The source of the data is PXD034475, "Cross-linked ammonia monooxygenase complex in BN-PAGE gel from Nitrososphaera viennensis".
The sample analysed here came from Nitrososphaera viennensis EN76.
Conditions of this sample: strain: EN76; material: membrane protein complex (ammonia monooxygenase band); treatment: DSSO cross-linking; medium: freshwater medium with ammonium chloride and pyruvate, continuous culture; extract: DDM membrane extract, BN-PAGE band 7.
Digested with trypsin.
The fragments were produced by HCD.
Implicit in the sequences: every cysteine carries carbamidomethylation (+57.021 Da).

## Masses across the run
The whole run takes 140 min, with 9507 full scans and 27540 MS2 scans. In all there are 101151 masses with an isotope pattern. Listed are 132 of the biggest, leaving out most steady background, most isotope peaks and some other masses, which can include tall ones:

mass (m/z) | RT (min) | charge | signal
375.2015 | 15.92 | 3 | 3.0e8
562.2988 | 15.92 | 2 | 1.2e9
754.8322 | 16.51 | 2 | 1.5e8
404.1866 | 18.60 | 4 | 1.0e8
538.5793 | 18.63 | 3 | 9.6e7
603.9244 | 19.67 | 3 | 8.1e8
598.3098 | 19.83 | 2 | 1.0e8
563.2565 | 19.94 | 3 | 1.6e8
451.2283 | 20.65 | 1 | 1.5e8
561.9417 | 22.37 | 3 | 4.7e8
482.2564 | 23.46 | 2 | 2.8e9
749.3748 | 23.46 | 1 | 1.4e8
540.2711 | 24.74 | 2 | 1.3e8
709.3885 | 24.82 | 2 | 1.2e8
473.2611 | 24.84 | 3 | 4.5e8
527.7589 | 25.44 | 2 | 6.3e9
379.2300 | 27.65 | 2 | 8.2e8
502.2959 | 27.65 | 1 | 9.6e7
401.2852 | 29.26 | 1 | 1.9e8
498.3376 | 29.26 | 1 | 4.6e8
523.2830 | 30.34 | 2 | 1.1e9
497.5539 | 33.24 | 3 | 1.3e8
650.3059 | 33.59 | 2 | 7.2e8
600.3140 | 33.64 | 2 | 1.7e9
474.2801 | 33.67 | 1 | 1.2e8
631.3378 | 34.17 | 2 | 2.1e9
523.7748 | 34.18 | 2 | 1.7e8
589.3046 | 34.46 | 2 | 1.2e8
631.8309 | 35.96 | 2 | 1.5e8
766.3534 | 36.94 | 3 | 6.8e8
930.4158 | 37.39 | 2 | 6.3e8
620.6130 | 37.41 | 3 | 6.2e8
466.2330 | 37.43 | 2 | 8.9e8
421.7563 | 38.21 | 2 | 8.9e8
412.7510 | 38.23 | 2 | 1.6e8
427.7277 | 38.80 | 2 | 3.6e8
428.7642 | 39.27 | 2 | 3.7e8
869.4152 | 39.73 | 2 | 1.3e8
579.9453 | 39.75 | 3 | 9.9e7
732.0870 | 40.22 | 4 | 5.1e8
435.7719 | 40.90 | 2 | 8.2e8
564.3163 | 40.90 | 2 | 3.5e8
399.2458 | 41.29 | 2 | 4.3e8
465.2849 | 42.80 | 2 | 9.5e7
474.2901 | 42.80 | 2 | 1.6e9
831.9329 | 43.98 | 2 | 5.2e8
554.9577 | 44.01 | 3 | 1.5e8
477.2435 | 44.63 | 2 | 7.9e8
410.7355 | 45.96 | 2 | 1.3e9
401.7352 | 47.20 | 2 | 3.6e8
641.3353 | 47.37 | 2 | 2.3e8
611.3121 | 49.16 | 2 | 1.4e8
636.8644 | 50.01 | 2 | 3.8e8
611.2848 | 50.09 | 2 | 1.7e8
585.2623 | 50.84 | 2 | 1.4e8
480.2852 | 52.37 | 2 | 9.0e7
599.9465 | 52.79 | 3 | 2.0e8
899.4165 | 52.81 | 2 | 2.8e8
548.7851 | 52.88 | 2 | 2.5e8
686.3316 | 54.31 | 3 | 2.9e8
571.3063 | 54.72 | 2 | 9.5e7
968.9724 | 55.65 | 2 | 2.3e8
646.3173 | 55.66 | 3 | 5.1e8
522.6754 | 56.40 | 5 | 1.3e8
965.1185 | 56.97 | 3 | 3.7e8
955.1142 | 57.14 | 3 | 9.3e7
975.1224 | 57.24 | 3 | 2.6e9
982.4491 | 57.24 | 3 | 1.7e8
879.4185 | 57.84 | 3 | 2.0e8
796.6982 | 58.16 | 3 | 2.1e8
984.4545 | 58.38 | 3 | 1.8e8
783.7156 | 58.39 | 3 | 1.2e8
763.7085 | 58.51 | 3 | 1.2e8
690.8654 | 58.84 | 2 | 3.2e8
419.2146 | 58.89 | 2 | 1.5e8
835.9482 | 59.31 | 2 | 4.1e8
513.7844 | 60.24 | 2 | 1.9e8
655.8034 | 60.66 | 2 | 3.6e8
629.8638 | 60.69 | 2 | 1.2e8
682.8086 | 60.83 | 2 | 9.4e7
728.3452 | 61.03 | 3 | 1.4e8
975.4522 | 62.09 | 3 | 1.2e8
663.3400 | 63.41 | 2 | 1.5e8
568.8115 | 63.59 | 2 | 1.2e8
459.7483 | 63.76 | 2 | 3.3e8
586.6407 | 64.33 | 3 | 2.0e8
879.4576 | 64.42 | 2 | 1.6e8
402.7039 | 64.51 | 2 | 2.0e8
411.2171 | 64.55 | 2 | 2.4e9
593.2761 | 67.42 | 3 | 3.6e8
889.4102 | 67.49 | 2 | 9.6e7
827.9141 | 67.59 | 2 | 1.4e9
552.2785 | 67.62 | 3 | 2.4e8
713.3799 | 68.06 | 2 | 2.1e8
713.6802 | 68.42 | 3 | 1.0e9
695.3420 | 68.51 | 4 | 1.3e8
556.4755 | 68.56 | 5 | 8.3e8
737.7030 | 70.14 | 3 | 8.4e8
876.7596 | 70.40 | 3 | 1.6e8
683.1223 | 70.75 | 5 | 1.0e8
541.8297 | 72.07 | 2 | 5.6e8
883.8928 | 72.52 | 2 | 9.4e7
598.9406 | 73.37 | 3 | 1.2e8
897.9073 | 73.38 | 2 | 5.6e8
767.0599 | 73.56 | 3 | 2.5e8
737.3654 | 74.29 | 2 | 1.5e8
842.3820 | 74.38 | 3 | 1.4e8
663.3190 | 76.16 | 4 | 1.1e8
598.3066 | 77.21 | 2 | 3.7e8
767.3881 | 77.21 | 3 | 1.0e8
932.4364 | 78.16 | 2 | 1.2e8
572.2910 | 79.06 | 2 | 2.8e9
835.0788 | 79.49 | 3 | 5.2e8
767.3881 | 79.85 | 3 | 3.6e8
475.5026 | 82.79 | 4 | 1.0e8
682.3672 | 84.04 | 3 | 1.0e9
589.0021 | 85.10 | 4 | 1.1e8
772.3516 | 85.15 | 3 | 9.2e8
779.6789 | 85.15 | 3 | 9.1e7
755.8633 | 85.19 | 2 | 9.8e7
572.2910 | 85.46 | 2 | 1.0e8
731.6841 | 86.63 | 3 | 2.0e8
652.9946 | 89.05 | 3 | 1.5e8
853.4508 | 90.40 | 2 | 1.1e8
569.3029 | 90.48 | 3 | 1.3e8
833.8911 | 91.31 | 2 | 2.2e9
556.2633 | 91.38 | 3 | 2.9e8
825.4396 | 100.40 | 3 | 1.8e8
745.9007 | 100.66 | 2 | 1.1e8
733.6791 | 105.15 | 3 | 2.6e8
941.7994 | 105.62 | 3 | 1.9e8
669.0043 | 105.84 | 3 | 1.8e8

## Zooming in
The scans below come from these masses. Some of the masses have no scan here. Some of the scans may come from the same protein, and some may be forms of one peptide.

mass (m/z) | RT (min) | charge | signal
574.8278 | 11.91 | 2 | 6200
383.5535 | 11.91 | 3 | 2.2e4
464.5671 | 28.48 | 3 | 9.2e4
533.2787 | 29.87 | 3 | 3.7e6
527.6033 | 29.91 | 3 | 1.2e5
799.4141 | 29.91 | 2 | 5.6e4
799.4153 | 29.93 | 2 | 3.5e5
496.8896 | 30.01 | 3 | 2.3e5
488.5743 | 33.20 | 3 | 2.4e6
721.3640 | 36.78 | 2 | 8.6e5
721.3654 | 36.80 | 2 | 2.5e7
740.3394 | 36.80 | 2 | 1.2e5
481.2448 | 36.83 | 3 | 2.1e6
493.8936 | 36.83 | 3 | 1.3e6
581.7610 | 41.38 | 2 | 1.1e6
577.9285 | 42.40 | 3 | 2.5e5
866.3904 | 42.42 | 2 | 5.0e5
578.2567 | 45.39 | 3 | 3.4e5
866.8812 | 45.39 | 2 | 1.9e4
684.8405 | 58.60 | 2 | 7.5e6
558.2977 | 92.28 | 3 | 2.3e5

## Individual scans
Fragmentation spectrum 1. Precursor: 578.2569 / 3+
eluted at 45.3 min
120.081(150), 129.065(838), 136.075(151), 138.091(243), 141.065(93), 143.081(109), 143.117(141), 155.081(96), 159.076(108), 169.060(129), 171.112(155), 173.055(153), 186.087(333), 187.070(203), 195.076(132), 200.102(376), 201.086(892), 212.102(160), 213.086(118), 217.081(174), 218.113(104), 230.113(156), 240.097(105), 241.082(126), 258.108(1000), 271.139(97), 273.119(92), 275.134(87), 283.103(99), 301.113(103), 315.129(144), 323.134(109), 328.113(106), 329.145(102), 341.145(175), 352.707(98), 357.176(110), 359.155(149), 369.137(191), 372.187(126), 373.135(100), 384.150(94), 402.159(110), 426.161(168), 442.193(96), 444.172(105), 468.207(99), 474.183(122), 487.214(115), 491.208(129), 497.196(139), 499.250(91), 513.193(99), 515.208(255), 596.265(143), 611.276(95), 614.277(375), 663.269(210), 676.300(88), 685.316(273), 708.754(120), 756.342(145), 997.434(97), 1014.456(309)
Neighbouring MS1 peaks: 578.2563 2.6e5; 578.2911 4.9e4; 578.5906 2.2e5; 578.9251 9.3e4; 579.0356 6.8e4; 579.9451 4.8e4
Candidate peptides:
#1 GAEGEAVAAQTGAETN(deam)GQA, 0.95
From: Small ribosomal subunit protein uS3 (rps3p, A0A060HGH8)
What each peak is: 258.108 b3; 201.086 y2-NH3; 129.065 b2; 200.102 y2-H2O; 614.277 b7; 186.087 internal GQ; 685.316 b8; 515.208 b6; 187.070 internal EG; 217.081 internal TN(deam); 426.161 b5-H2O; 230.113 a3; 171.112 internal AV; 173.055 internal N(deam)G; 359.155 internal TGAE; 315.129 b4; 596.265 b7-H2O; 143.117 internal AV-CO; 497.196 b6-H2O; 169.060 internal EG-H2O; 491.208 y5; 372.187 internal AAQT; 474.183 y5-NH3; 487.214 a6; 402.159 internal TN(deam)GQ; 357.176 internal GEAV; 143.081 internal AA; 159.076 internal TG; 444.172 b5; 240.097 b3-H2O; 218.113 y2; 301.113 internal N(deam)GQ; 373.135 y4-NH3; 271.139 internal AAQ; 141.065 internal TG-H2O; 275.134 y3

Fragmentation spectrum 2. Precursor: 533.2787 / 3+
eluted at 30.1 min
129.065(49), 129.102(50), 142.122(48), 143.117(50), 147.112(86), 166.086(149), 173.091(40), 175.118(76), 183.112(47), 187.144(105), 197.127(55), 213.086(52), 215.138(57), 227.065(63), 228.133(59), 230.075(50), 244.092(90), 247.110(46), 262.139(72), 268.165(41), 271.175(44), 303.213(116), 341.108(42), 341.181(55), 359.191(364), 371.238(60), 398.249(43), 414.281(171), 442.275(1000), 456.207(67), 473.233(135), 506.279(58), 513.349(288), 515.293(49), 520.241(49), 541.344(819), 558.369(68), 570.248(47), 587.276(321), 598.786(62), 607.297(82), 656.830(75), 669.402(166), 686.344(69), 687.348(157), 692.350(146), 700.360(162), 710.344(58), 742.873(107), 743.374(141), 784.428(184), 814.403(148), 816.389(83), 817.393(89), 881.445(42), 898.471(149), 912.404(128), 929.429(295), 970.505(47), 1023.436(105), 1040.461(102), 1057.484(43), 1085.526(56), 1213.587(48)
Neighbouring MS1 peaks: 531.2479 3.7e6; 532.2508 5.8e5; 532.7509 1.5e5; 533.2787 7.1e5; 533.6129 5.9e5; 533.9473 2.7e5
Candidate peptides:
#1 RITAVQDNLNNPDK, 0.99
From: Uncharacterized protein (NVIE_004550, A0A060HD33)
What each peak is: 442.275 b4; 541.344 b5; 359.191 y3; 587.276 y5; 929.429 y8; 513.349 a5; 784.428 b7; 414.281 a4; 669.402 b6; 700.360 y6; 898.471 b8; 814.403 y7; 473.233 y4; 912.404 y8-NH3; 187.144 internal IT-CO; 1040.461 y9-NH3; 244.092 internal QD; 147.112 y1; 262.139 y2; 456.207 y4-NH3; 371.238 b3; 228.133 internal VQ; 506.279 b9++; 215.138 internal IT; 197.127 internal IT-H2O; 341.181 y3-H2O; 213.086 internal PD; 129.102 y1-H2O; 230.075 internal DN; 520.241 y9-H2O++; 570.248 y5-NH3; 271.175 b5++; 1057.484 y9; 881.445 b8-NH3; 173.091 internal TA

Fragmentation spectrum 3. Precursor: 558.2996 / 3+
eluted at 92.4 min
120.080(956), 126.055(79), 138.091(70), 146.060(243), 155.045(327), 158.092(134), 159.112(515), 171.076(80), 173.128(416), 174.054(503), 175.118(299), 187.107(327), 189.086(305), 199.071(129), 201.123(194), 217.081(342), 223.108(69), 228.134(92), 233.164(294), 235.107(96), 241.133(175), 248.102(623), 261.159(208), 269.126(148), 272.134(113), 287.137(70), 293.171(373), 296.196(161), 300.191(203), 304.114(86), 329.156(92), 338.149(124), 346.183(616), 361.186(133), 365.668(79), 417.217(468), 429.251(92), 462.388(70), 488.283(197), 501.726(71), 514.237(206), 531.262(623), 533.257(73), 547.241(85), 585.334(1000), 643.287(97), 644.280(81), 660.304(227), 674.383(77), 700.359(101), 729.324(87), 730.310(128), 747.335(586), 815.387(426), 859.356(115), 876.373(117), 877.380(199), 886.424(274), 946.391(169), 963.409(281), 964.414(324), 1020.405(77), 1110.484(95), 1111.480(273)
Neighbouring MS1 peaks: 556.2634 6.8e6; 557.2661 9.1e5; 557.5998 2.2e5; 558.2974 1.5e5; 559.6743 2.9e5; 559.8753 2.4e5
Candidate peptides:
#1 SVLFLNLADDPAIER, 0.99
From: A-type ATP synthase subunit B (atpB, A0A060HSU8)
What each peak is: 585.334 y5; 120.080 imm(F); 159.112 a2; 815.387 y7; 293.171 y5++; 187.107 b2; 175.118 y1; 886.424 y8; 300.191 b3; 488.283 y4; 158.092 y1-NH3; 700.359 y6; 429.251 b4-H2O; 674.383 b6; 287.137 y2-NH3

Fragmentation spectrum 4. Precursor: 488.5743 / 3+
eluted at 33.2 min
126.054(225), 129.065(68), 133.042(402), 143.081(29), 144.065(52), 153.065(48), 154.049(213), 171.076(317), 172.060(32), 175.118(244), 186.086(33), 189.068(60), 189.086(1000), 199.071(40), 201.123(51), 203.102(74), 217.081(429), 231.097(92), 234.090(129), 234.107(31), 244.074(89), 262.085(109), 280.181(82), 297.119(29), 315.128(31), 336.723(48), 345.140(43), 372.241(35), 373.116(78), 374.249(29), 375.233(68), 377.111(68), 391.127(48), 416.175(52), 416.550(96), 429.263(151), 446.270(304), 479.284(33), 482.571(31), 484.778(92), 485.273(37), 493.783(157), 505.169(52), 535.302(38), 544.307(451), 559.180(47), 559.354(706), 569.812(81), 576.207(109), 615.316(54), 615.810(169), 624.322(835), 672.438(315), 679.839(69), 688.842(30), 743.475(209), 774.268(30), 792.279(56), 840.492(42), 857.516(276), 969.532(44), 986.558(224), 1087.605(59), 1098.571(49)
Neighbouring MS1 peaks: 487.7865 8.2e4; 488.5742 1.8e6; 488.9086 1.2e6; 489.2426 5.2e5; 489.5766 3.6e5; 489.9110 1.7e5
Candidate peptides: not identified

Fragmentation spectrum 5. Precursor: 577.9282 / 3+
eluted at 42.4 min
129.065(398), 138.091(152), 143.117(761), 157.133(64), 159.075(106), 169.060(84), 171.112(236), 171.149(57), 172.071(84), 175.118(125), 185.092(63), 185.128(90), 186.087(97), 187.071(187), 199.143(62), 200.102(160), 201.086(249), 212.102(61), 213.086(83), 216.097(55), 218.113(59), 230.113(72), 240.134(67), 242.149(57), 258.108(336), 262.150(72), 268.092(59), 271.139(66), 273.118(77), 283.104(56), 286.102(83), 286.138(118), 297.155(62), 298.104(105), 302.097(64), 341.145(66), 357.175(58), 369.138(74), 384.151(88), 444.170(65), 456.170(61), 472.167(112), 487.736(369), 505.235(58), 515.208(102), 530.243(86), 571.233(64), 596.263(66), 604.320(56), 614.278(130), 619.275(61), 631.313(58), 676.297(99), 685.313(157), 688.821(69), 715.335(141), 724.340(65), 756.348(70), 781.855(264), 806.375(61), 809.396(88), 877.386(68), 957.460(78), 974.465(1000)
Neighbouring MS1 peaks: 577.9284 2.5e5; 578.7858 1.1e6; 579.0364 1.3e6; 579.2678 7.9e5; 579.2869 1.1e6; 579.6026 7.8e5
Against scan 1, this peptide measures about 0.99 Da lighter. Recurring here: that scan's b2, b3, b5, b6, b7, b8 and y2.
Candidate peptides:
#1 GAEGEAVAAQTGAETNGQA, 0.99
From: Small ribosomal subunit protein uS3 (rps3p, A0A060HGH8)
What each peak is: 129.065 b2; 258.108 b3; 201.086 y2-NH3; 200.102 y2-H2O; 685.313 b8; 614.278 b7; 515.208 b6; 273.118 internal TNG; 230.113 a3; 756.348 b9; 596.263 b7-H2O; 271.139 internal AAQ; 444.170 b5; 218.113 y2; 242.149 internal AVA
Likely interfering peptide: AVDADTSVPASDKWDR (3+), giving 171.112 b2; 175.118 y1; 286.138 b3; 357.175 b4; 604.320 y4; 806.375 y6; 974.465 y8

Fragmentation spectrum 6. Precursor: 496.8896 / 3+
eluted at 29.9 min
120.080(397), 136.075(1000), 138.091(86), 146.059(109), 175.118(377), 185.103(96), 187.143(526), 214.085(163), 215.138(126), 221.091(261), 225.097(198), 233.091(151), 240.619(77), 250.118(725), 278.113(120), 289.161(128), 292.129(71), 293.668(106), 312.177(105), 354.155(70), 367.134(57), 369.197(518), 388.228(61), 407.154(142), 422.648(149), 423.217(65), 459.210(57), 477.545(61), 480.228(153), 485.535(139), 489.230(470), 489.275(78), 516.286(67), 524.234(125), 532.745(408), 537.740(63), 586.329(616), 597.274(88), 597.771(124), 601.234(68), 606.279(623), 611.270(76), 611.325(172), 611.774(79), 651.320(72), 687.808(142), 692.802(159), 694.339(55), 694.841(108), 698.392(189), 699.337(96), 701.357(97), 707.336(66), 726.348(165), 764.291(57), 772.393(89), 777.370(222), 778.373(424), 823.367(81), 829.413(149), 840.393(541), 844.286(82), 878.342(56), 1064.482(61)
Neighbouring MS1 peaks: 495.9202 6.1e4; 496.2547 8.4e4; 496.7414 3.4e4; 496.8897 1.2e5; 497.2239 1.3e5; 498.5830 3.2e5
Candidate peptides:
#1 NYFSHNDLEGHR, 0.99
From: SCP domain-containing protein (NVIE_029850, A0A060HW61)
What each peak is: 136.075 imm(Y); 250.118 a2; 606.279 y10++; 840.393 y7; 369.197 y3; 489.230 y8++; 532.745 y9++; 120.080 imm(F); 175.118 y1; 225.097 internal SH; 611.325 y5; 726.348 y6; 480.228 y4-H2O; 687.808 y11++; 524.234 y9-NH3++; 597.771 y10-NH3++; 278.113 b2; 312.177 y2; 185.103 y3++; 597.274 y10-H2O++; 823.367 y7-NH3; 240.619 y4-H2O++; 1064.482 y9; 367.134 internal HND; 878.342 b7

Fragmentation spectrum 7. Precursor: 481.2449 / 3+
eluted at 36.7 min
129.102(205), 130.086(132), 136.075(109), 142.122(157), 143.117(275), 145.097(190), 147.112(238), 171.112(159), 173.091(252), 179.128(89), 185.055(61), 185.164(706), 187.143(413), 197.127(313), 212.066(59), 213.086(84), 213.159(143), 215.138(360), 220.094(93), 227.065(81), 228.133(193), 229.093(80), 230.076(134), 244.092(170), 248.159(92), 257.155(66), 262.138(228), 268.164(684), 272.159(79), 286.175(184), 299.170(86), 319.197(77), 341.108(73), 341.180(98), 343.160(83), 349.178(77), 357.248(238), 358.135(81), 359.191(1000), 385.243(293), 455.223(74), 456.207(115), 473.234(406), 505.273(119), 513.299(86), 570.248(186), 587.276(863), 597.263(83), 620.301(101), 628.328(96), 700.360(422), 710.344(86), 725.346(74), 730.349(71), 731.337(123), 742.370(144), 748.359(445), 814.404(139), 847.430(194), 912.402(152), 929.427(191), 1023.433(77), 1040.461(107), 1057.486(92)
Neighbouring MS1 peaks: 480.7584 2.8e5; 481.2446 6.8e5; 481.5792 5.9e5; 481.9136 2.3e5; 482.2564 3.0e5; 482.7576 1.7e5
Compared with scan 2, this peptide measures about 156.10 Da lighter. Shared peaks include scan 2's y2, y3, y4, y5, y6, y7, y8 and y9. Shifted by that mass: scan 2's b3 to 215.138 (b2 here), b4 to 286.175 (b3 here), b5 to 385.243 (b4 here), b6 to 513.299 (b5 here), b7 to 628.328 (b6 here).
Candidate peptides:
#1 ITAVQDNLNNPDK, 0.99
From: Uncharacterized protein (NVIE_004550, A0A060HD33)
What each peak is: 359.191 y3; 587.276 y5; 268.164 b3-H2O; 700.360 y6; 187.143 a2; 473.234 y4; 215.138 b2; 197.127 b2-H2O; 385.243 b4; 143.117 internal AV-CO; 173.091 internal TA; 357.248 a4; 147.112 y1; 262.138 y2; 129.102 y1-H2O; 228.133 internal VQ; 929.427 y8; 145.097 internal TA-CO; 570.248 y5-NH3; 286.175 b3; 244.092 internal QD; 171.112 internal AV; 912.402 y8-NH3; 742.370 b7; 814.404 y7; 230.076 internal DN; 130.086 y1-NH3; 456.207 y4-NH3; 1040.461 y9-NH3; 341.180 y3-H2O; 628.328 b6; 1057.486 y9; 513.299 b5; 299.170 internal AVQ; 213.086 internal PD; 343.160 internal VQD; 358.135 internal QDN; 229.093 internal NN; 272.159 internal TAV; 725.346 b7-NH3; 455.223 y4-H2O

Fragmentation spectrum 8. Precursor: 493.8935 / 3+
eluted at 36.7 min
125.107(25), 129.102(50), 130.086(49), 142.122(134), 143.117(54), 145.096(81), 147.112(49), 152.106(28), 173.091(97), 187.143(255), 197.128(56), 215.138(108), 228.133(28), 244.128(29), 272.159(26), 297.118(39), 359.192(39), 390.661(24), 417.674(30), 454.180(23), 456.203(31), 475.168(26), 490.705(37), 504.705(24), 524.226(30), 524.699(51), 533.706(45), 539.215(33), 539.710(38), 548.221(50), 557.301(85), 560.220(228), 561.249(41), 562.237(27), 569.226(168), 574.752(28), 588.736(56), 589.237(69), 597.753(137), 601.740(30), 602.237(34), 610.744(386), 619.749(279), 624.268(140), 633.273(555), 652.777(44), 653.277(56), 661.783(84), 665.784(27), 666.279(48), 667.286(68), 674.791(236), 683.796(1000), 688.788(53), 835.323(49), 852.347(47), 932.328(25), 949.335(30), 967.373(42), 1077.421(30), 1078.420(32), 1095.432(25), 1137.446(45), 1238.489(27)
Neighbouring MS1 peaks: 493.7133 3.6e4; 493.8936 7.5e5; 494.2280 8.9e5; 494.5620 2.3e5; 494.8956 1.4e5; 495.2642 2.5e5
Compared with scan 7, this peptide measures about 37.95 Da heavier. Recurring here: scan 7's b2, y1 and y3. Shifted by that mass: that scan's b6 to 666.279, y8 to 967.373, y9 to 1095.432.
Candidate peptides:
#1 ITAVQDNLNNPDK + a calcium ion in place of two protons (+37.947 Da) (site open), 0.90
From: Uncharacterized protein (NVIE_004550, A0A060HD33)
What each peak is: 683.796 y12++; 633.273 y11++; 187.143 a2; 674.791 y12-H2O++; 624.268 y11-H2O++; 597.753 y10++; 215.138 b2; 173.091 internal TA; 145.096 internal TA-CO; 589.237 y10-NH3++; 197.128 b2-H2O; 129.102 y1-H2O; 548.221 y9++; 147.112 y1; 130.086 y1-NH3; 666.279 b6; 967.373 y8; 359.192 y3; 539.710 y9-NH3++; 539.215 y9-H2O++; 1078.420 y9-H2O isotope; 456.203 y4-NH3; 1077.421 y9-H2O; 244.128 y2-H2O; 228.133 internal VQ; 272.159 internal TAV; 1095.432 y9

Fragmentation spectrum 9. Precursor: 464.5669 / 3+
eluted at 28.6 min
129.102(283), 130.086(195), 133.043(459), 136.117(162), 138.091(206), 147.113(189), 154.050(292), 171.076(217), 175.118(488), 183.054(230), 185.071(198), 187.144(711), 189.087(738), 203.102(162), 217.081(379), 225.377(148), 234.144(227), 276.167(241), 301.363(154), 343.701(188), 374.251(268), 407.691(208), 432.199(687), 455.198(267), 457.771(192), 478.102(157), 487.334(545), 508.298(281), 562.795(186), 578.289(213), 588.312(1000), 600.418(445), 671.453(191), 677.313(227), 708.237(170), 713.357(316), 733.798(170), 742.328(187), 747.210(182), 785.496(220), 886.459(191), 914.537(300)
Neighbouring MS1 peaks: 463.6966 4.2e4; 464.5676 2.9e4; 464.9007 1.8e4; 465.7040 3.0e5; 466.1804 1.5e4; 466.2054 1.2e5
Candidate peptides:
#1 SECTENAILAKR, 0.99
From: Uncharacterized protein (NVIE_004550, A0A060HD33)
What each peak is: 588.312 y10++; 189.087 a2; 487.334 y4; 175.118 y1; 133.043 imm(C(cam)); 600.418 y5; 217.081 b2; 914.537 y8; 508.298 y9++; 374.251 y3; 785.496 y7; 457.771 y8++; 671.453 y6

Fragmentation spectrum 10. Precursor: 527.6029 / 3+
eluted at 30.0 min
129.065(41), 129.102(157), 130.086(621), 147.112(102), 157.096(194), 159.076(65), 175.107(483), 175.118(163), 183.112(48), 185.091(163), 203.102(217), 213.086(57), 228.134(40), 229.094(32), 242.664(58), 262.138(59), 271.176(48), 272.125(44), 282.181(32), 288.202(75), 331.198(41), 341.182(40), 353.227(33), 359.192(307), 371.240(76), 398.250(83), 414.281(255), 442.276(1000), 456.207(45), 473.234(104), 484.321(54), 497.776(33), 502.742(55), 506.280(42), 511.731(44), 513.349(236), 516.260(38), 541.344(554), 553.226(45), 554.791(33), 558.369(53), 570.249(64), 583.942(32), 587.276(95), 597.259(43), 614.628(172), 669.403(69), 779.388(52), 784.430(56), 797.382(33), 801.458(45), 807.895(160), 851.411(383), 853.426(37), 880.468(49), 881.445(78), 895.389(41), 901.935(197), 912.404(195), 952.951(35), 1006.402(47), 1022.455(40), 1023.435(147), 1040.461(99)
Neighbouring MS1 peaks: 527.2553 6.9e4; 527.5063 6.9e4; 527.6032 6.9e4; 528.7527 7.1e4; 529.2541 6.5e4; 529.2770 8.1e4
Candidate peptides:
#1 RITAVQDNLN(-nh3)NPDK, 0.40
#2 RITAVQDN(-nh3)LNNPDK, 0.30
From: Uncharacterized protein (NVIE_004550, A0A060HD33), if the peptide is right
What each peak is (first sequence): 442.276 b4; 130.086 y1-NH3; 541.344 b5; 359.192 y3; 414.281 a4; 513.349 a5; 912.404 y8; 185.091 internal PD-CO; 129.102 y1-H2O; 1023.435 y9-NH3; 473.234 y4; 147.112 y1; 1040.461 y9; 881.445 b8-NH3; 371.240 b3; 669.403 b6; 570.249 y5; 262.138 y2; 213.086 internal PD; 784.430 b7; 880.468 b8-H2O; 271.176 b5++; 553.226 y5-NH3; 456.207 y4-NH3; 511.731 y9-H2O++; 506.280 b9++; 341.182 y3-H2O; 228.134 internal VQ; 1022.455 y9-H2O; 554.791 b10++; 353.227 b3-H2O; 797.382 y7

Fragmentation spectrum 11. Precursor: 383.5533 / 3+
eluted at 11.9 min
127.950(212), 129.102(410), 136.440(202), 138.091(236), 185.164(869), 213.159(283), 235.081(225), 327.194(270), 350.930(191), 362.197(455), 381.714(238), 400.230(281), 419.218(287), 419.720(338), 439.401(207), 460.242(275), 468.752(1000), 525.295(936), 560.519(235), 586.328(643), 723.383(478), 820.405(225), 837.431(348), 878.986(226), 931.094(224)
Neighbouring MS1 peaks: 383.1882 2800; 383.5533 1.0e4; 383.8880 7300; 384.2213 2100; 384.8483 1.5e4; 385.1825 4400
Candidate peptides:
#1 VLVNHGERPK, 0.99
From: Transcription termination factor FttA (fttA, A0A060HF22)
What each peak is: 468.752 y8++; 525.295 y9++; 185.164 a2; 586.328 y5; 723.383 y6; 362.197 y6++; 129.102 y1-H2O; 837.431 y7; 419.218 y7++; 213.159 b2; 460.242 y8-NH3++; 820.405 y7-NH3

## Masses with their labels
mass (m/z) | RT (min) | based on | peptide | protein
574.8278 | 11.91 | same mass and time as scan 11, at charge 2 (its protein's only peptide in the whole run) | VLVNHGERPK | fttA (rests on one peptide)
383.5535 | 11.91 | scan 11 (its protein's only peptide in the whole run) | VLVNHGERPK | fttA (rests on one peptide)
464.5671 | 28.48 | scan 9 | SECTENAILAKR | Uncharacterized protein (A0A060HD33)
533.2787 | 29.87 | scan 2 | RITAVQDNLNNPDK | Uncharacterized protein (A0A060HD33)
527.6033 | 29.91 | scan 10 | RITAVQDNLN(-nh3)NPDK (only a guess) | Uncharacterized protein (A0A060HD33), if the peptide is right
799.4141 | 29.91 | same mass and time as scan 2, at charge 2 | RITAVQDNLNNPDK | Uncharacterized protein (A0A060HD33)
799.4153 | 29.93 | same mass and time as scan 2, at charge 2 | RITAVQDNLNNPDK | Uncharacterized protein (A0A060HD33)
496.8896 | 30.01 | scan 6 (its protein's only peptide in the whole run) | NYFSHNDLEGHR | SCP domain-containing protein (A0A060HW61) (rests on one peptide)
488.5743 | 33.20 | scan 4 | unassigned | -
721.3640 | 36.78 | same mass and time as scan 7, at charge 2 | ITAVQDNLNNPDK | Uncharacterized protein (A0A060HD33)
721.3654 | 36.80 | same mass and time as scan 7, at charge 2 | ITAVQDNLNNPDK | Uncharacterized protein (A0A060HD33)
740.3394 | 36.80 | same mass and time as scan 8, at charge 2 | ITAVQDNLNNPDK, carrying a calcium ion in place of two protons (+37.947 Da) at an undetermined site | Uncharacterized protein (A0A060HD33)
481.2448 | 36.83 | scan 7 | ITAVQDNLNNPDK | Uncharacterized protein (A0A060HD33)
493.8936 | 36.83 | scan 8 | ITAVQDNLNNPDK with a calcium ion in place of two protons (+37.947 Da) (unlocalised) | Uncharacterized protein (A0A060HD33)
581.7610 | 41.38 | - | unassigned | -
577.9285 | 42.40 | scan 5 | GAEGEAVAAQTGAETNGQA | rps3p
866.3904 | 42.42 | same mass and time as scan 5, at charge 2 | GAEGEAVAAQTGAETNGQA | rps3p
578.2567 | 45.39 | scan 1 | GAEGEAVAAQTGAETN(deam)GQA | rps3p
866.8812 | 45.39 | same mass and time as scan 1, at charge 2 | GAEGEAVAAQTGAETN(deam)GQA | rps3p
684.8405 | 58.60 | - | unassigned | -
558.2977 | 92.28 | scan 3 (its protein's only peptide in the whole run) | SVLFLNLADDPAIER | atpB (rests on one peptide)

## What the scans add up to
- Scans 2, 7, 8 and 9: 3 peptides of Uncharacterized protein (NVIE_004550, A0A060HD33). These scans cover residues 57-82 of its 123 residues. Scan 10 may belong here too.